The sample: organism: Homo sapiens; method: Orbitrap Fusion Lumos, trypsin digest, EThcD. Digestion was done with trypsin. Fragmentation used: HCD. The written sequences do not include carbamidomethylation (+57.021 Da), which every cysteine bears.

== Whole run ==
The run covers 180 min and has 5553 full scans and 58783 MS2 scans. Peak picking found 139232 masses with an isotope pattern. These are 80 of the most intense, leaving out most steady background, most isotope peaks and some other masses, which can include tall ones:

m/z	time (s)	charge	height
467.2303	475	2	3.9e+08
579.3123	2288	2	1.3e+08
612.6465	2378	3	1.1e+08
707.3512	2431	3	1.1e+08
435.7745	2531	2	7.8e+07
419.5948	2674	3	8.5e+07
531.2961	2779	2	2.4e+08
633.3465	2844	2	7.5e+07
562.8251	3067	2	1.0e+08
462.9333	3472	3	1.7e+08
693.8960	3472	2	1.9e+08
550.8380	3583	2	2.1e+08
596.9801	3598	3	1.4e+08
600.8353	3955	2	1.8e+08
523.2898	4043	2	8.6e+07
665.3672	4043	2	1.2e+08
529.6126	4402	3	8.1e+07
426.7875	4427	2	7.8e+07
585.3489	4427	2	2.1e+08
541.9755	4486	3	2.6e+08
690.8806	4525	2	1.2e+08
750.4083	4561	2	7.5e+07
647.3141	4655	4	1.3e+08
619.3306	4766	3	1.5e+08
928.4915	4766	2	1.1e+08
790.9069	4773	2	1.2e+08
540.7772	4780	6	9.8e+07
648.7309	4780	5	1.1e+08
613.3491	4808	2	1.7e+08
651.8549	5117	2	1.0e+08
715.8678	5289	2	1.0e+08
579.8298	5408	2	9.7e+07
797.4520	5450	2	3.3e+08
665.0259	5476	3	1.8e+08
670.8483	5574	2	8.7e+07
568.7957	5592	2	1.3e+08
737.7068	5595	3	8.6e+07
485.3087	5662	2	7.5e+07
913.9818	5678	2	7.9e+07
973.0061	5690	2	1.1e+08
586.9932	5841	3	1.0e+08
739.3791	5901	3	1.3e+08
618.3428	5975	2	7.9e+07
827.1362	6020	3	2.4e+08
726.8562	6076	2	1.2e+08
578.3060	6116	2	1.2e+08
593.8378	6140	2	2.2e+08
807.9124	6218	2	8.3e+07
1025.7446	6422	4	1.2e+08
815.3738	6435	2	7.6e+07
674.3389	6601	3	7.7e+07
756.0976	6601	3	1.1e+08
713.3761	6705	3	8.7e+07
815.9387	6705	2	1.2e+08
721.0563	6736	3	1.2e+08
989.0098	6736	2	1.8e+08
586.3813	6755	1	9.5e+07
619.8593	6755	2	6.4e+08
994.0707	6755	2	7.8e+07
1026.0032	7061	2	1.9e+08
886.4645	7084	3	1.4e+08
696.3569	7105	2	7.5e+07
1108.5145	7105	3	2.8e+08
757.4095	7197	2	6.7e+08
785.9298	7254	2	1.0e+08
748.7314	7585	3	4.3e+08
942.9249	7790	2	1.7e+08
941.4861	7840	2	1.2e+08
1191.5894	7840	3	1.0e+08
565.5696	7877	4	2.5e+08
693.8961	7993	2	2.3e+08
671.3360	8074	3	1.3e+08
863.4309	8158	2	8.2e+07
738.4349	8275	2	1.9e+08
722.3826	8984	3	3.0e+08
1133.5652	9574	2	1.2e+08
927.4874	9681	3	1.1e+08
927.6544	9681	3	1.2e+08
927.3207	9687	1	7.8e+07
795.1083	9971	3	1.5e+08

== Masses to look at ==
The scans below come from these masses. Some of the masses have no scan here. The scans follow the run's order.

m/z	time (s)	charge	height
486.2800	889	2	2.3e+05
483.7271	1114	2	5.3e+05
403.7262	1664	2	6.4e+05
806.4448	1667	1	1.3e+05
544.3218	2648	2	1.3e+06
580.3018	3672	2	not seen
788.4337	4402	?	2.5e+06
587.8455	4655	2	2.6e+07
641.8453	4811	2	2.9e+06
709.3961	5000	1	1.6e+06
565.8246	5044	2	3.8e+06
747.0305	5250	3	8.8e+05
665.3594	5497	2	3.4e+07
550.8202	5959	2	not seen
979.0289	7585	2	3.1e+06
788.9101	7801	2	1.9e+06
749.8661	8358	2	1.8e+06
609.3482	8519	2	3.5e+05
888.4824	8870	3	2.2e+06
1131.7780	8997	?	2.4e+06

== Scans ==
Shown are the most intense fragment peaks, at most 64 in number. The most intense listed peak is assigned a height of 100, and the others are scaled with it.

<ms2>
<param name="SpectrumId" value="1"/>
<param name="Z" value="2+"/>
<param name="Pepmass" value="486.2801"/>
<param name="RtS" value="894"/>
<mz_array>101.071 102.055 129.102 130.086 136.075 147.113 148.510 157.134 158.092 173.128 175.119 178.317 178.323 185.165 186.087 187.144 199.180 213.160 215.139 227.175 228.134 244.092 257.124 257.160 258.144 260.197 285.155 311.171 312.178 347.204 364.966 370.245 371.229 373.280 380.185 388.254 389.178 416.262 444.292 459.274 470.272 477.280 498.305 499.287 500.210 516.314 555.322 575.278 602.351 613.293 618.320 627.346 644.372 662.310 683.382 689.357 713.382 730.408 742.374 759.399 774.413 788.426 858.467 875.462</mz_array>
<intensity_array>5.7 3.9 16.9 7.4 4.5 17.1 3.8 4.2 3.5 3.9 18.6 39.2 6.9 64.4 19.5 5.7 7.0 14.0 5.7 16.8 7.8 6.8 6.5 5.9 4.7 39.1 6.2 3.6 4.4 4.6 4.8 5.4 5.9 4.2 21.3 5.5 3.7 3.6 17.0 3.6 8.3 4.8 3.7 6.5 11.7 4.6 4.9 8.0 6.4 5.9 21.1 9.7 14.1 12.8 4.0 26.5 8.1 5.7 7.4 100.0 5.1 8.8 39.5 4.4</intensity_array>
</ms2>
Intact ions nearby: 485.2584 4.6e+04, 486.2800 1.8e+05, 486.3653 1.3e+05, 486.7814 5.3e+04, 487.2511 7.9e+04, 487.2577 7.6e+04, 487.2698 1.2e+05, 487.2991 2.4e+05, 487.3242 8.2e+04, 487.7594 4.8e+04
ID: IVDQQQLK
Confidence: very high
Ions assigned: [(101.071, "Q immonium"), (129.102, "y1-H2O"), (130.086, "y1-NH3"), (147.113, "y1"), (185.165, "a2"), (213.160, "b2"), (244.092, "int(DQ)"), (257.124, "int(QQ)"), (260.197, "y2"), (370.245, "y3-H2O"), (371.229, "y3-NH3"), (388.254, "y3"), (498.305, "y4-H2O"), (499.287, "y4-NH3"), (500.210, "int(DQQQ)"), (516.314, "y4"), (627.346, "y5-NH3"), (644.372, "y5"), (742.374, "y6-NH3"), (759.399, "y6"), (858.467, "y7")]

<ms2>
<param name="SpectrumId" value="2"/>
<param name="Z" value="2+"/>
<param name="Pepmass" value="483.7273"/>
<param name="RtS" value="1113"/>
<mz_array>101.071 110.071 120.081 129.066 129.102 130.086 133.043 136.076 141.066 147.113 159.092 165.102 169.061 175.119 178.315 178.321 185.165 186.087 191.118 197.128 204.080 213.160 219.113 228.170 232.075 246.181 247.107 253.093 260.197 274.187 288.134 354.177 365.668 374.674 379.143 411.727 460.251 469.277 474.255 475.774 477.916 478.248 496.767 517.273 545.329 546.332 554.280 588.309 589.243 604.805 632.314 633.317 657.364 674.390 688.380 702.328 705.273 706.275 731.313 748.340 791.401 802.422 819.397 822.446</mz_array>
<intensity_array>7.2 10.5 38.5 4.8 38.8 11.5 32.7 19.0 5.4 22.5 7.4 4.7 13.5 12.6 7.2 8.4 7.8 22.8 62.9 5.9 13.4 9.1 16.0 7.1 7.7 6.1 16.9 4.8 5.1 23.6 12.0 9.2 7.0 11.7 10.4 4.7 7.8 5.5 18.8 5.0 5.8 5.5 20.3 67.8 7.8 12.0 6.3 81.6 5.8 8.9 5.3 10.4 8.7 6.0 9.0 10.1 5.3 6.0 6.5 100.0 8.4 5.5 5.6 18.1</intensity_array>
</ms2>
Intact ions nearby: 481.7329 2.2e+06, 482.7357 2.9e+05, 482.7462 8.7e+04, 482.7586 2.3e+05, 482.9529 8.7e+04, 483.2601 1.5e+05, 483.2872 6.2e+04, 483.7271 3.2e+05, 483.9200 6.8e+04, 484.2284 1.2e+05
ID: AFCAGGEVR
Confidence: high
Ions assigned: [(101.071, "int(AG-CO)"), (120.081, "F immonium"), (129.066, "int(AG)"), (133.043, "C(cam) immonium"), (175.119, "y1"), (186.087, "int(AGG)"), (191.118, "a2"), (204.080, "int(CA-CO)"), (219.113, "b2"), (232.075, "int(CA)"), (274.187, "y2"), (365.668, "y7-H2O++"), (374.674, "y7++"), (379.143, "b3"), (460.251, "y4"), (517.273, "y5"), (588.309, "y6"), (731.313, "y7-NH3"), (748.340, "y7")]

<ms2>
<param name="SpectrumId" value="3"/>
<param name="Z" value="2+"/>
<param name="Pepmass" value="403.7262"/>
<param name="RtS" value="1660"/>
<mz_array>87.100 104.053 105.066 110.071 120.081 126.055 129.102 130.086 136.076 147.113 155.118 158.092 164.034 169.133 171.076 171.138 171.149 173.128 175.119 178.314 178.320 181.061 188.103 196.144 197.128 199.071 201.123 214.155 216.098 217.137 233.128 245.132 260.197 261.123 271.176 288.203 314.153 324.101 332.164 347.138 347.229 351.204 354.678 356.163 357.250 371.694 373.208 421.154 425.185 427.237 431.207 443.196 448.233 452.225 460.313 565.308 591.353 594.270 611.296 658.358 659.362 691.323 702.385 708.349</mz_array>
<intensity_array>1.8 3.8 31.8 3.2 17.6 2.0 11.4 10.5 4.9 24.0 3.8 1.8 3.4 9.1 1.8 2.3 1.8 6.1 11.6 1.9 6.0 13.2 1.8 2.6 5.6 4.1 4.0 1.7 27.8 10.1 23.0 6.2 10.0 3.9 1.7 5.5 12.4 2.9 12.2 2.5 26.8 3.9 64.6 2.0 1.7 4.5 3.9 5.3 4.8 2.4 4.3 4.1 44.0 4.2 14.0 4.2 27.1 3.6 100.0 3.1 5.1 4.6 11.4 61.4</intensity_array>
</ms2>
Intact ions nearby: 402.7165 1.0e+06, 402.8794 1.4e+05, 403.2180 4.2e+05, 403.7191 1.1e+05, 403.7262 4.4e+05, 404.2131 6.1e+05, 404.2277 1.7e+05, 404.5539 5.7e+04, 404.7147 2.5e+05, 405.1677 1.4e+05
ID: SQMISIK
Confidence: very high
Ions assigned: [(104.053, "M immonium"), (129.102, "y1-H2O"), (130.086, "y1-NH3"), (147.113, "y1"), (188.103, "a2"), (199.071, "b2-NH3"), (216.098, "b2"), (260.197, "y2"), (314.153, "int(MIS-H2O)"), (332.164, "int(MIS)"), (347.138, "b3"), (347.229, "y3"), (351.204, "y6-H2O++"), (443.196, "b4-NH3"), (460.313, "y4"), (591.353, "y5"), (702.385, "y6-NH3")]

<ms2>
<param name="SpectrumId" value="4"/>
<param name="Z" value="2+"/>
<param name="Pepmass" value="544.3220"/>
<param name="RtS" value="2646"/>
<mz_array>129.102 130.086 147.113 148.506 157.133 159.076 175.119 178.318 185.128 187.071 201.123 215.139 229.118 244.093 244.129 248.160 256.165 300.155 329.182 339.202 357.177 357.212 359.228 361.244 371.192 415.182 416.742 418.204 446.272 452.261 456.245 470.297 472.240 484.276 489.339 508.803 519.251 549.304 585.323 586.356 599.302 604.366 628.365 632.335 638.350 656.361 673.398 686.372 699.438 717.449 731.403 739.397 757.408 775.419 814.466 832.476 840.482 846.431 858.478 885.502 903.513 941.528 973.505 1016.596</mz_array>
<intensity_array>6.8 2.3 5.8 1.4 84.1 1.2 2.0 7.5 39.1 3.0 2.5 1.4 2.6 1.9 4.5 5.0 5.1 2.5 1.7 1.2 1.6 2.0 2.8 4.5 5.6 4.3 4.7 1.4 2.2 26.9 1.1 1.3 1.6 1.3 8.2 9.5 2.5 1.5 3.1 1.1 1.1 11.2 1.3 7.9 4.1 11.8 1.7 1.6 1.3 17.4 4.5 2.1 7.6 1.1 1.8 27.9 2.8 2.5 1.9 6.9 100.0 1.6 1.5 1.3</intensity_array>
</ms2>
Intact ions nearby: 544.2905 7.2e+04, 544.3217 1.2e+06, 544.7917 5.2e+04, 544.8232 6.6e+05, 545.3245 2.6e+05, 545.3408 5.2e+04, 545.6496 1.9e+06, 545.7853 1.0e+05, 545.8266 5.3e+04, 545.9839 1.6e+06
ID: AIADIDKLTK
Confidence: very high
Ions assigned: [(129.102, "y1-H2O"), (130.086, "y1-NH3"), (147.113, "y1"), (157.133, "a2"), (159.076, "int(AD-CO)"), (185.128, "b2"), (187.071, "int(AD)"), (201.123, "int(DI-CO)"), (215.139, "int(LT)"), (229.118, "int(DI)"), (244.129, "int(DK)"), (248.160, "y2"), (256.165, "b3"), (300.155, "int(IAD)"), (357.212, "int(IDK)"), (359.228, "y6++"), (361.244, "y3"), (371.192, "b4"), (415.182, "int(ADID)"), (416.742, "y7++"), (452.261, "y8++"), (470.297, "int(IDKL)"), (472.240, "int(DIDK)"), (484.276, "b5"), (489.339, "y4"), (508.803, "y9++"), (586.356, "y5-H2O"), (599.302, "b6"), (604.366, "y5"), (699.438, "y6-H2O"), (717.449, "y6"), (814.466, "y7-H2O"), (832.476, "y7"), (840.482, "b8"), (885.502, "y8-H2O"), (903.513, "y8"), (941.528, "b9"), (1016.596, "y9")]

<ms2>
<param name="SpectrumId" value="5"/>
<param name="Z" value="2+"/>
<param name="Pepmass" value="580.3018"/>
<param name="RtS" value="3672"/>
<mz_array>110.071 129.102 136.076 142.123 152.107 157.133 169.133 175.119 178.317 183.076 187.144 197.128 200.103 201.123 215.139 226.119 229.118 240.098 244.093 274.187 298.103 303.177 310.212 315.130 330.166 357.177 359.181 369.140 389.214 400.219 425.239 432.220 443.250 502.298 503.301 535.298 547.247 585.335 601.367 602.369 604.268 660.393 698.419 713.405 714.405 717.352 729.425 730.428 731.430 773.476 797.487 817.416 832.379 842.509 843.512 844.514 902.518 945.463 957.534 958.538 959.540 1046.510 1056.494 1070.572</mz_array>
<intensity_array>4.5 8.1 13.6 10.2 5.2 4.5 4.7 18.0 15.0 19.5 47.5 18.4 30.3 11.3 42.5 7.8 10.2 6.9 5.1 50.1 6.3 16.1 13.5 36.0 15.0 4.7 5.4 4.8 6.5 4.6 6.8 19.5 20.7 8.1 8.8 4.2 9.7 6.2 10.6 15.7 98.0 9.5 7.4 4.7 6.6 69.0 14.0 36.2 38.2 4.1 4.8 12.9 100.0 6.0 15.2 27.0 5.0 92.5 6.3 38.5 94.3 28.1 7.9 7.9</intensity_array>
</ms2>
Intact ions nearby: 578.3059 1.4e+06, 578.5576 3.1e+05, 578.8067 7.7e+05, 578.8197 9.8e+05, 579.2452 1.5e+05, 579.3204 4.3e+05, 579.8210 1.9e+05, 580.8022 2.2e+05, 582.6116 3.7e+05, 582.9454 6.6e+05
ID: LTLDIGDEQR
Confidence: very high
Ions assigned: [(175.119, "y1"), (187.144, "a2"), (197.128, "b2-H2O"), (201.123, "int(LD-CO)"), (215.139, "b2"), (229.118, "int(LD)"), (303.177, "y2"), (310.212, "b3-H2O"), (330.166, "int(TLD)"), (359.181, "y6++"), (425.239, "b4-H2O"), (432.220, "y3"), (443.250, "b4"), (547.247, "y4"), (604.268, "y5"), (717.352, "y6"), (832.379, "y7"), (945.463, "y8"), (1046.510, "y9")]
Likely interfering peptide: AQDIQVLDVR (2+), giving b2 200.103, y2 274.187, b3 315.130, y3 389.214, y4 502.298, y5 601.367, y6 729.425, y7 842.509, y8 957.534

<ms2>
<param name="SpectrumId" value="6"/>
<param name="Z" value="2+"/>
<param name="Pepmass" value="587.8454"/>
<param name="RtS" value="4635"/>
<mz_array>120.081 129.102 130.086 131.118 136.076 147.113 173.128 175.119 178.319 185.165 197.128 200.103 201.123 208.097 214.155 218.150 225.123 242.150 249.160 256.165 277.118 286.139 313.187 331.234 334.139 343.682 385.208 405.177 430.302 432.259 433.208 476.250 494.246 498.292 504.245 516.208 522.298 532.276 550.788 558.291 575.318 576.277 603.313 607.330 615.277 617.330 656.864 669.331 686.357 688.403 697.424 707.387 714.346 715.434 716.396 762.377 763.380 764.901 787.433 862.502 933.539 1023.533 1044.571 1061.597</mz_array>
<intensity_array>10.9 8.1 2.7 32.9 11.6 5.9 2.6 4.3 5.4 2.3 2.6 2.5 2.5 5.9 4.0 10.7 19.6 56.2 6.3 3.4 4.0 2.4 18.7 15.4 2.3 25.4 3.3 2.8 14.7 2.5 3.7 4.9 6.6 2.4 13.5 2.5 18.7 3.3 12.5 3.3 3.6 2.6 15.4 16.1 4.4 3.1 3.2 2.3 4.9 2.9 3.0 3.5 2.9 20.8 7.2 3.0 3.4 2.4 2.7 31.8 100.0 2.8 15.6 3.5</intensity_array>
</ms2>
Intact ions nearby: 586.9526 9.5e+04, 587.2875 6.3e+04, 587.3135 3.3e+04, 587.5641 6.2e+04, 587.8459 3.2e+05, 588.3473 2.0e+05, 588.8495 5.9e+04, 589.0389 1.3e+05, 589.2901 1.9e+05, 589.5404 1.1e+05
ID: LQAFEGVVIAK
Confidence: very high
Ions assigned: [(120.081, "F immonium"), (129.102, "y1-H2O"), (130.086, "y1-NH3"), (147.113, "y1"), (200.103, "int(QA)"), (201.123, "y2-NH3"), (214.155, "a2"), (218.150, "y2"), (225.123, "b2-NH3"), (242.150, "b2"), (256.165, "int(GVV)"), (277.118, "int(FE)"), (286.139, "int(EGV)"), (313.187, "b3"), (331.234, "y3"), (334.139, "int(FEG)"), (385.208, "int(EGVV)"), (405.177, "int(AFEG)"), (430.302, "y4"), (433.208, "int(FEGV)"), (522.298, "y10-H2O++"), (697.424, "y7-H2O"), (715.434, "y7"), (862.502, "y8"), (933.539, "y9"), (1044.571, "y10-NH3"), (1061.597, "y10")]

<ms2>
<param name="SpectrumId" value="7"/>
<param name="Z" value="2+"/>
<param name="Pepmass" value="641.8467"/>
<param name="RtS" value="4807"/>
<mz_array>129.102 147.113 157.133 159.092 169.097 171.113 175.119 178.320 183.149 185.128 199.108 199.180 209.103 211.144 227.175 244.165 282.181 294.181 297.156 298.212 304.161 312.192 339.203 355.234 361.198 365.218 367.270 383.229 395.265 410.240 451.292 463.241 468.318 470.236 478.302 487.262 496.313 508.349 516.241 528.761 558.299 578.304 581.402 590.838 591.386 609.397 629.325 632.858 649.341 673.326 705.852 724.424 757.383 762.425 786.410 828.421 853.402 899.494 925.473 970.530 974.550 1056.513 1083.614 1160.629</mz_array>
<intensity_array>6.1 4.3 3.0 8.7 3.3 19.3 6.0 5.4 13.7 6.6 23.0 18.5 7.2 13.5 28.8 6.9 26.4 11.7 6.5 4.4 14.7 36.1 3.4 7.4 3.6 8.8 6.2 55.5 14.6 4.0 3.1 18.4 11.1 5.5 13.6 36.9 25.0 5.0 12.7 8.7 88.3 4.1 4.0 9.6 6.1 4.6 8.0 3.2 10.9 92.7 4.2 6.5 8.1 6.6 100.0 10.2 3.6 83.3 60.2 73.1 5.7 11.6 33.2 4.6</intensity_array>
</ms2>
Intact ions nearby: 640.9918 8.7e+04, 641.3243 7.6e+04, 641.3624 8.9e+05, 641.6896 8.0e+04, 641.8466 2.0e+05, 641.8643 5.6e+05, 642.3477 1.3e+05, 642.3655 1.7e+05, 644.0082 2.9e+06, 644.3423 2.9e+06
ID: LLMPAQLPDER
Confidence: very high
Ions assigned: [(175.119, "y1"), (199.180, "a2"), (227.175, "b2"), (304.161, "y2"), (463.241, "y8++"), (516.241, "y4"), (528.761, "y9++"), (629.325, "y5"), (757.383, "y6"), (828.421, "y7"), (925.473, "y8"), (1056.513, "y9")]
Likely interfering peptide: TPLALLDAPASGR (2+), giving b2 199.108, b3 312.192, b4 383.229, y5 487.262, b5 496.313, y6 558.299, b6 609.397, y7 673.326, b7 724.424, y8 786.410, y9 899.494, y10 970.530, y11 1083.614

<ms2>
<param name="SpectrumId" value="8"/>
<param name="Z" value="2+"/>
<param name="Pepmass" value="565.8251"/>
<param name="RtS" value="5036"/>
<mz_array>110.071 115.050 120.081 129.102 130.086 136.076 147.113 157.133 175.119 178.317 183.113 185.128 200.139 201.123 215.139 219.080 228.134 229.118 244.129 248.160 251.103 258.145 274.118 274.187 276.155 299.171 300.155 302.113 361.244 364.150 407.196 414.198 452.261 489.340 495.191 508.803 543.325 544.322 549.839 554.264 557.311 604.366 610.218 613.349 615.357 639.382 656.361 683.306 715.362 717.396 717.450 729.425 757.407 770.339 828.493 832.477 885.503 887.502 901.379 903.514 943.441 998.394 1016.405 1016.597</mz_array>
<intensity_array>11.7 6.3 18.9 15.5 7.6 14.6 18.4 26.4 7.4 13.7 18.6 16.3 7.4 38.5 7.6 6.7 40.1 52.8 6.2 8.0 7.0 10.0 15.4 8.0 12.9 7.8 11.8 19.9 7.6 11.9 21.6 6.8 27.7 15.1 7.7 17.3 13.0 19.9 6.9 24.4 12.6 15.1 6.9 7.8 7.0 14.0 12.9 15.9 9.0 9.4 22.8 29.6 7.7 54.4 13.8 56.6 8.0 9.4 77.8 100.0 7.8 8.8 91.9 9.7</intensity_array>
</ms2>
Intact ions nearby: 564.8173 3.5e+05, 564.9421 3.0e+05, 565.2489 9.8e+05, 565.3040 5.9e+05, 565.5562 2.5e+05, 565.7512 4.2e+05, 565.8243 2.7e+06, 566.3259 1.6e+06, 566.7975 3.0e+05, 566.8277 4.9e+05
Against scan 4, the neutral mass is about 43.01 Da heavier. The peaks in common include scan 4's y4, y5, y6, y7, y8, y8++, y9 and y9++. Shifted by that mass: scan 4's b2 to 228.134, b3 to 299.171, b4 to 414.198.
ID: (carb)-AIADIDKLTK
Confidence: high
Ions assigned: [(115.050, "b1"), (129.102, "y1-H2O"), (130.086, "y1-NH3"), (147.113, "y1"), (200.139, "a2"), (228.134, "b2"), (248.160, "y2"), (299.171, "b3"), (300.155, "int(IAD)"), (361.244, "y3"), (414.198, "b4"), (452.261, "y8++"), (489.340, "y4"), (508.803, "y9++"), (557.311, "precursor-NH3++"), (604.366, "y5"), (717.450, "y6"), (832.477, "y7"), (885.503, "y8-H2O"), (903.514, "y8"), (1016.597, "y9")]

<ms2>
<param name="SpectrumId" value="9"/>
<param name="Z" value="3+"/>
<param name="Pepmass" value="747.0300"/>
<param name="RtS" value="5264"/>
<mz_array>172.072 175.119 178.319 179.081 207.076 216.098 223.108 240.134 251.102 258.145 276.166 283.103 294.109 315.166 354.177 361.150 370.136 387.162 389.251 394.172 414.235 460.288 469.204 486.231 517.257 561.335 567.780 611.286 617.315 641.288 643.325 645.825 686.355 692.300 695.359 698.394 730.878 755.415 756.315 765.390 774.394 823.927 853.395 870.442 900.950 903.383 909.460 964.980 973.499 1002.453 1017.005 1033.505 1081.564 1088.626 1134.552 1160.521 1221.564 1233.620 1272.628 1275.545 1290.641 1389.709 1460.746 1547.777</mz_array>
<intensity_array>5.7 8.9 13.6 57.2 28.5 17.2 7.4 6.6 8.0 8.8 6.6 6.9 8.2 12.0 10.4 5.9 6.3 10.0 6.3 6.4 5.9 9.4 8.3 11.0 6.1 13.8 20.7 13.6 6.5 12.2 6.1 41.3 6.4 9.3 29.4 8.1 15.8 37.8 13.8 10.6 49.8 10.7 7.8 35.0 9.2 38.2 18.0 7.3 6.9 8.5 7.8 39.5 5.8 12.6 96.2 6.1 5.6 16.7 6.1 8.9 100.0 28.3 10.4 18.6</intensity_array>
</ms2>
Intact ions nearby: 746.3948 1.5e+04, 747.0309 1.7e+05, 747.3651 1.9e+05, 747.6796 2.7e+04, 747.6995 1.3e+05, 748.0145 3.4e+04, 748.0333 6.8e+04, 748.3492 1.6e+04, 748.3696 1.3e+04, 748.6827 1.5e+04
ID: no reliable match

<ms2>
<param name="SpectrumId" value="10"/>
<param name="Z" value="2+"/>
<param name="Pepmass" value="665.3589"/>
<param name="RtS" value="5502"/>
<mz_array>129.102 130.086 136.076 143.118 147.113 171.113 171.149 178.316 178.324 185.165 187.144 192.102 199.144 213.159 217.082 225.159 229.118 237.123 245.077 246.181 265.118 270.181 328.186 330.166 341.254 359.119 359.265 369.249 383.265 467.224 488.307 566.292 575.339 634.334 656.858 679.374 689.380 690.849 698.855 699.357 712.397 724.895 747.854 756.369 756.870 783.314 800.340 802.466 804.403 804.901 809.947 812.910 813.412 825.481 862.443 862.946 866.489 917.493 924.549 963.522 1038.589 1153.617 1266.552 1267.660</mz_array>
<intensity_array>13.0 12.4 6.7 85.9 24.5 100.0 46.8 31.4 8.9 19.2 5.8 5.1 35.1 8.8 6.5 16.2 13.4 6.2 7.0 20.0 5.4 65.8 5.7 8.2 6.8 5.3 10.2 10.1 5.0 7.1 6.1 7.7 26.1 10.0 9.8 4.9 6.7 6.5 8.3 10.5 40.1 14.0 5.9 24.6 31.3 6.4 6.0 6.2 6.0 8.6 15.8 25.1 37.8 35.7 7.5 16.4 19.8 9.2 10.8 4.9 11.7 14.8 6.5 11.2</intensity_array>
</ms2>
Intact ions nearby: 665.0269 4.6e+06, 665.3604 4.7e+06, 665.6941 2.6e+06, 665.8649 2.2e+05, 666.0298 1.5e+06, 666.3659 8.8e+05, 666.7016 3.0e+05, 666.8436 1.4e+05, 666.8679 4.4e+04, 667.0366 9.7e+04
ID: none found
A peptide near this m/z would explain some peaks: AVVVLDENDNVLHSELVK (3+), giving y1 147.113, b2 171.113, y2 246.181, b3 270.181, y3 359.265, b4 369.249, y4 488.307, y5 575.339, y6 712.397, y7 825.481, y8 924.549, y9 1038.589, y10 1153.617, y11 1267.660

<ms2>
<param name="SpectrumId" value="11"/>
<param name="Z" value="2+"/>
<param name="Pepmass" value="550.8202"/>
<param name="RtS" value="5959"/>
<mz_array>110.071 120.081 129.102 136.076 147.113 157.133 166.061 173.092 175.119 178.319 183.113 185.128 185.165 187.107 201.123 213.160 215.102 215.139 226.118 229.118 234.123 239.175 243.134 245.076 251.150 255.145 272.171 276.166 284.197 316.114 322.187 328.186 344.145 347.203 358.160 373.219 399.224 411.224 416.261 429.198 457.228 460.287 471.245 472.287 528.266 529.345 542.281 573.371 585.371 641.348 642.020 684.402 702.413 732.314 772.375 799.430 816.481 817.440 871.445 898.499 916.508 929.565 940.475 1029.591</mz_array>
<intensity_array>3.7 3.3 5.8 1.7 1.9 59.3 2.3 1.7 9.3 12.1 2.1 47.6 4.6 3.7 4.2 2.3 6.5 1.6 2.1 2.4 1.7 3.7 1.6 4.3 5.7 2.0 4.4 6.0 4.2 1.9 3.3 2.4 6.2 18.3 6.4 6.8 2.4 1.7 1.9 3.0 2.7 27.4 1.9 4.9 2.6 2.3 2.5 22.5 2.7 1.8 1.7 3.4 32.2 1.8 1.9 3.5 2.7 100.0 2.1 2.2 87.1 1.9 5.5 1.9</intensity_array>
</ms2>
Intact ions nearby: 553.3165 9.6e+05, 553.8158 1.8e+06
ID: ALVDELLATR
Confidence: very high
Ions assigned: [(157.133, "a2"), (173.092, "int(AT)"), (175.119, "y1"), (185.128, "b2"), (185.165, "int(LV-CO)"), (187.107, "int(VD-CO)"), (213.160, "int(LV)"), (215.102, "int(VD)"), (215.139, "int(EL-CO)"), (243.134, "int(EL)"), (245.076, "int(DE)"), (276.166, "y2"), (284.197, "b3"), (328.186, "int(LVD)"), (344.145, "int(VDE)"), (347.203, "y3"), (358.160, "int(DEL)"), (399.224, "b4"), (457.228, "int(LVDE)"), (460.287, "y4"), (471.245, "int(DELL)"), (528.266, "b5"), (573.371, "y5"), (641.348, "b6"), (684.402, "y6-H2O"), (702.413, "y6"), (799.430, "y7-H2O"), (817.440, "y7"), (898.499, "y8-H2O"), (916.508, "y8"), (1029.591, "y9")]
Likely interfering peptide: IHALNTELKDQLLAHPQIELVTPR (5+), giving b2 251.150, y2 272.171, b3 322.187, y3 373.219, y4 472.287, y5 585.371

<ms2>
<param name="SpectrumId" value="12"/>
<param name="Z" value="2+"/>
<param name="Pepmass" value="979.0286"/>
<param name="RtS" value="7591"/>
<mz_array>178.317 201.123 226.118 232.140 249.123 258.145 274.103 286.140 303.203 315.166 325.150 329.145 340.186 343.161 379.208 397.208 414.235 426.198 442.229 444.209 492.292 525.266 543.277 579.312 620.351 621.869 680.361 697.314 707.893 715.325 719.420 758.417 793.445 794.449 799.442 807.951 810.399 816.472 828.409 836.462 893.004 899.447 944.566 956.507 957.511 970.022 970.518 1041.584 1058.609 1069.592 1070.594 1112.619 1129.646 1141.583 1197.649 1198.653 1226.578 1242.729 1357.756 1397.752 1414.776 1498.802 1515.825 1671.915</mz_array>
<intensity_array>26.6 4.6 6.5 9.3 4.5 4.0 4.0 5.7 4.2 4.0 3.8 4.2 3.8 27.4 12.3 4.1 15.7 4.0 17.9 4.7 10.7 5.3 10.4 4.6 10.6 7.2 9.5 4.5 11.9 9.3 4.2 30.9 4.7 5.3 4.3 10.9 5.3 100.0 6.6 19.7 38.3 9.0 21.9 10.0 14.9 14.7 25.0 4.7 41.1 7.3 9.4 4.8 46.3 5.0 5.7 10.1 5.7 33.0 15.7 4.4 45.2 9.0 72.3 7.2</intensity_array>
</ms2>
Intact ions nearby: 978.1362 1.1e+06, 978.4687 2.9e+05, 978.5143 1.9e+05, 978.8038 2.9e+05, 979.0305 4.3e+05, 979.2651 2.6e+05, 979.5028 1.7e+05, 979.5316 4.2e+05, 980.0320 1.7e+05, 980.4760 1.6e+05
ID: GDLGVTGDLANKPVQLFGR
Confidence: very high
Ions assigned: [(201.123, "int(VT)"), (232.140, "y2"), (258.145, "a3"), (274.103, "int(TGD)"), (286.140, "b3"), (315.166, "a4"), (325.150, "b4-H2O"), (343.161, "b4"), (379.208, "y3"), (414.235, "a5"), (442.229, "b5"), (492.292, "y4"), (525.266, "b6-H2O"), (543.277, "b6"), (620.351, "y5"), (621.869, "y11++"), (697.314, "b8-H2O"), (707.893, "y13++"), (715.325, "b8"), (719.420, "y6"), (758.417, "y14++"), (799.442, "y7-NH3"), (807.951, "y15++"), (810.399, "b9-H2O"), (816.472, "y7"), (828.409, "b9"), (836.462, "y16++"), (893.004, "y17++"), (899.447, "b10"), (944.566, "y8"), (970.022, "precursor-H2O++"), (970.518, "precursor-NH3++"), (1041.584, "y9-NH3"), (1058.609, "y9"), (1112.619, "y10-NH3"), (1129.646, "y10"), (1141.583, "b12"), (1242.729, "y11"), (1357.756, "y12"), (1397.752, "y13-NH3"), (1414.776, "y13"), (1498.802, "y14-NH3"), (1515.825, "y14"), (1671.915, "y16")]

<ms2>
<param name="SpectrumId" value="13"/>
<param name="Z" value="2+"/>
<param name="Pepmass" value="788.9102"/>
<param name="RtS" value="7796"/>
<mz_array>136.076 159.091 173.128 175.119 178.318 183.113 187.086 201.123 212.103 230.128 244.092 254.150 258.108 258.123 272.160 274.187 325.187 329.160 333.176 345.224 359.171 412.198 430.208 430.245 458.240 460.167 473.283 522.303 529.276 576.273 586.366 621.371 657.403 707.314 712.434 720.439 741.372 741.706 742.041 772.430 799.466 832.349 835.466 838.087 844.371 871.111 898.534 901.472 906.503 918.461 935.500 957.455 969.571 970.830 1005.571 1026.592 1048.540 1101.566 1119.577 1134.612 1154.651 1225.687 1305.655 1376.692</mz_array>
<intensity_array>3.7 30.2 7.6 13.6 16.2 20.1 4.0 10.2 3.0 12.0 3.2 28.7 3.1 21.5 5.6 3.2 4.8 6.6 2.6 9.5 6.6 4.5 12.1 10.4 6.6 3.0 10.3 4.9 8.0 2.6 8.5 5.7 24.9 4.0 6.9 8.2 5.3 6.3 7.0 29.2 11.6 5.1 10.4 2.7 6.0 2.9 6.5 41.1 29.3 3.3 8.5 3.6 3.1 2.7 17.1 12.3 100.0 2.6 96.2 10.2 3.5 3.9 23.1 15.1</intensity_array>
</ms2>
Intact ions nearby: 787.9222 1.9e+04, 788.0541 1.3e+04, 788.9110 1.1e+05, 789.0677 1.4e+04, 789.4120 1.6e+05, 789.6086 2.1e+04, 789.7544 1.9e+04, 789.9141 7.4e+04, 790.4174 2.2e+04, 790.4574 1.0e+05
ID: VTAWAFEDALQAVR
Confidence: very high
Ions assigned: [(159.091, "W immonium"), (173.128, "a2"), (175.119, "y1"), (183.113, "b2-H2O"), (201.123, "b2"), (230.128, "int(AW-CO)"), (254.150, "b3-H2O"), (258.123, "int(AW)"), (272.160, "b3"), (274.187, "y2"), (329.160, "int(AWA)"), (345.224, "y3"), (359.171, "int(TAW)"), (430.208, "int(TAWA)"), (430.245, "a4"), (458.240, "b4"), (473.283, "y4"), (529.276, "b5"), (586.366, "y5"), (657.403, "y6"), (772.430, "y7"), (901.472, "y8"), (1048.540, "y9"), (1101.566, "y10-H2O"), (1119.577, "y10"), (1305.655, "y11"), (1376.692, "y12")]
Likely interfering peptide: LSDQEVADVVSFIR (2+), giving y4 522.303, y5 621.371, y6 720.439, y7 835.466, y8 906.503, b9 957.455, y9 1005.571, y10 1134.612

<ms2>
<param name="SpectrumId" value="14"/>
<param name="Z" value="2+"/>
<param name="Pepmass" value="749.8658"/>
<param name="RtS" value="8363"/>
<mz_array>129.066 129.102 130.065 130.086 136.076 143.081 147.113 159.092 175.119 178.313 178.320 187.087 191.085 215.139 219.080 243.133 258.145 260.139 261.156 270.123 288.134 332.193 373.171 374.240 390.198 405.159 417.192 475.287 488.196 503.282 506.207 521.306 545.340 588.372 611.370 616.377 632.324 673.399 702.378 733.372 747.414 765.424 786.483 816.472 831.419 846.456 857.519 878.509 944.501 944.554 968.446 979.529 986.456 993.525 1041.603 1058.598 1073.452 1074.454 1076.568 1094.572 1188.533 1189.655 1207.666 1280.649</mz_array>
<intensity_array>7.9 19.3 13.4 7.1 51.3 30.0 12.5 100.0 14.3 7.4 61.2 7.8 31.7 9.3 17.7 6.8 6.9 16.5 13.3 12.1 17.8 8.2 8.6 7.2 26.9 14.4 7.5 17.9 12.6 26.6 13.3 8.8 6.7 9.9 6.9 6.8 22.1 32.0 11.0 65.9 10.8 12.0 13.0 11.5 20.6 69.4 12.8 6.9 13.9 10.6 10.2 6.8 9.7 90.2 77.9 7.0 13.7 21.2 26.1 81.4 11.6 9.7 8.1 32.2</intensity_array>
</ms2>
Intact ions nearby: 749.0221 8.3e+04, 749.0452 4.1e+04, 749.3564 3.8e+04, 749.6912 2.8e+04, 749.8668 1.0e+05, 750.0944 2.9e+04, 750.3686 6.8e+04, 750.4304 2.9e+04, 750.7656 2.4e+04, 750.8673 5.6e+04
ID: SMWTFLTELNEK
Confidence: very high
Ions assigned: [(129.102, "y1-H2O"), (130.086, "y1-NH3"), (147.113, "y1"), (159.092, "W immonium"), (191.085, "a2"), (215.139, "int(LT)"), (219.080, "b2"), (243.133, "int(EL)"), (258.145, "y2-H2O"), (260.139, "int(WT-CO)"), (270.123, "int(WT-H2O)"), (288.134, "int(WT)"), (373.171, "y3-NH3"), (390.198, "y3"), (405.159, "b3"), (488.196, "b4-H2O"), (503.282, "y4"), (506.207, "b4"), (632.324, "y5"), (733.372, "y6"), (846.456, "y7"), (993.525, "y8"), (1076.568, "y9-H2O"), (1094.572, "y9"), (1280.649, "y10")]
Likely interfering peptide: LSAHGLSVLDTLPSALGAGLVTR (3+), giving y1 175.119, y5 545.340, y6 616.377, y7 673.399, b8 765.424, y8 786.483, y9 857.519, b9 878.509, y10 944.554, y11 1041.603, b12 1207.666

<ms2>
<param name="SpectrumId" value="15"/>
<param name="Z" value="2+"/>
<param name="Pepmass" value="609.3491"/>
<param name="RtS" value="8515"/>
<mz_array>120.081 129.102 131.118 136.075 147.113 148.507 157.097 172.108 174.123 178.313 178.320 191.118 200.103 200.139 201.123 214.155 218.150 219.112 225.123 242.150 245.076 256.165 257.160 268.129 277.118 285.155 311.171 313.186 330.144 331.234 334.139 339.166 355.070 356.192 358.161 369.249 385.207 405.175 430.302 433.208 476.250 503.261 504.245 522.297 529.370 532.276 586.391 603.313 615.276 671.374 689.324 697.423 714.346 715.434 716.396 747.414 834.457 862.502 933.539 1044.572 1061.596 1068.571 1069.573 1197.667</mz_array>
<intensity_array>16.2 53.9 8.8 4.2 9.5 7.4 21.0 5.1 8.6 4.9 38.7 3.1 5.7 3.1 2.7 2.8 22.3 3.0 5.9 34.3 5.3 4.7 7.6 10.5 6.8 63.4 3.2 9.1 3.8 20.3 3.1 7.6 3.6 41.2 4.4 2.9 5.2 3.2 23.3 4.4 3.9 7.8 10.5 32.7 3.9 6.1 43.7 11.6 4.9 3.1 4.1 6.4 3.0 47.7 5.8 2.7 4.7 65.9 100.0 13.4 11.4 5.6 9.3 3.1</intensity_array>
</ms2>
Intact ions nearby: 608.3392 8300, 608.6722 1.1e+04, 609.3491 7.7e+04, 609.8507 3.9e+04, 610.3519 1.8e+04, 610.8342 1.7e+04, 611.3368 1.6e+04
Compared with scan 6, the neutral mass is about 43.01 Da heavier. Shared peaks include that scan's y1, y2, y3, y4, y7, y8, y9 and y10. Moved by the same mass: scan 6's b2 to 285.155, b3 to 356.192.
ID: (carb)-LQAFEGVVIAK
Confidence: high
Ions assigned: [(120.081, "F immonium"), (129.102, "a1"), (147.113, "y1"), (157.097, "b1"), (172.108, "int(QA-CO)"), (191.118, "int(AF-CO)"), (200.103, "int(QA)"), (200.139, "y2-H2O"), (201.123, "y2-NH3"), (218.150, "y2"), (219.112, "int(AF)"), (256.165, "int(GVV)"), (257.160, "a2"), (268.129, "b2-NH3"), (277.118, "int(FE)"), (285.155, "b2"), (331.234, "y3"), (334.139, "int(FEG)"), (339.166, "b3-NH3"), (356.192, "b3"), (369.249, "int(GVVI)"), (385.207, "int(EGVV)"), (405.175, "int(AFEG)"), (430.302, "y4"), (433.208, "int(FEGV)"), (503.261, "b4"), (522.297, "y10-H2O++"), (529.370, "y5"), (586.391, "y6"), (615.276, "b5-NH3"), (689.324, "b6"), (697.423, "y7-H2O"), (715.434, "y7"), (862.502, "y8"), (933.539, "y9"), (1044.572, "y10-NH3"), (1061.596, "y10")]

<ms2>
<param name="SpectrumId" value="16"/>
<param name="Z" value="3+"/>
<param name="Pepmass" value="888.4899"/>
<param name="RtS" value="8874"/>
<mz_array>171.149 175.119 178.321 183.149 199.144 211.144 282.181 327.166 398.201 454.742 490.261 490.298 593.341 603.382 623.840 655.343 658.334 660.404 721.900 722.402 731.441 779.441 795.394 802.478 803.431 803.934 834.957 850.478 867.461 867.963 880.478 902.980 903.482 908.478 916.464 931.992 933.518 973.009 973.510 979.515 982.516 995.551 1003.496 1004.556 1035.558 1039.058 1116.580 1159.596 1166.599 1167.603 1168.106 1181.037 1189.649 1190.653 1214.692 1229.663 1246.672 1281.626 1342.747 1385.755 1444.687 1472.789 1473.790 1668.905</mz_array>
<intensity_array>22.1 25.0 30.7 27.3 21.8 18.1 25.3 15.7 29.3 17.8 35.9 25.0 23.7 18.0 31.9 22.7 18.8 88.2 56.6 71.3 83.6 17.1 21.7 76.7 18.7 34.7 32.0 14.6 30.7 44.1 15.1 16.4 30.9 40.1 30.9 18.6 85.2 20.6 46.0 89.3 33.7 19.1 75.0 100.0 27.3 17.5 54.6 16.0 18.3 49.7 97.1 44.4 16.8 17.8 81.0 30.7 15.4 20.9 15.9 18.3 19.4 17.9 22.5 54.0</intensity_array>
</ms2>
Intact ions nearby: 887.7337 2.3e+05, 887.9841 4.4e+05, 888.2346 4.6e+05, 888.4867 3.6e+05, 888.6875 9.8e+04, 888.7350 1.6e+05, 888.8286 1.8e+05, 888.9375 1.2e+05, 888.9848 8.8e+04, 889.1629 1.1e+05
ID: VVADAQAIQVPTQLLISGSDFVVHR
Confidence: high
Ions assigned: [(171.149, "a2"), (175.119, "y1"), (199.144, "b2"), (655.343, "b7"), (834.957, "y15++"), (916.464, "y8"), (995.551, "b10"), (1003.496, "y9"), (1116.580, "y10"), (1229.663, "y11"), (1342.747, "y12"), (1668.905, "y15")]
Likely interfering peptide: REIMQHIAPLGPVYQAGTLSGNPLAMAAGLTTLR (4+), giving y4 490.298, y5 603.382, b5 658.334, y6 660.404, y7 731.441, b6 795.394, y8 802.478, b7 908.478, y9 933.518, b8 979.515, y10 1004.556, b10 1189.649, y12 1214.692, b11 1246.672, y14 1385.755, y15 1472.789

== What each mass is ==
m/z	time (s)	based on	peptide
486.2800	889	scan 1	IVDQQQLK
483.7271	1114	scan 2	AFCAGGEVR
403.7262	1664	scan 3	SQMISIK
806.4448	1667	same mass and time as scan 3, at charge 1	SQMISIK
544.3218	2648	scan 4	AIADIDKLTK
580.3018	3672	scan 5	LTLDIGDEQR
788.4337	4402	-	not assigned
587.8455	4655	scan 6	LQAFEGVVIAK
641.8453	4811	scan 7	LLMPAQLPDER
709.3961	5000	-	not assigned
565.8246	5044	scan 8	(carb)-AIADIDKLTK
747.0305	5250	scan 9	not assigned
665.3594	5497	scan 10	not assigned
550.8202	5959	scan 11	ALVDELLATR
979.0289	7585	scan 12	GDLGVTGDLANKPVQLFGR
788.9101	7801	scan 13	VTAWAFEDALQAVR
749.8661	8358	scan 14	SMWTFLTELNEK
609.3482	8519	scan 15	(carb)-LQAFEGVVIAK
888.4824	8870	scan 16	VVADAQAIQVPTQLLISGSDFVVHR
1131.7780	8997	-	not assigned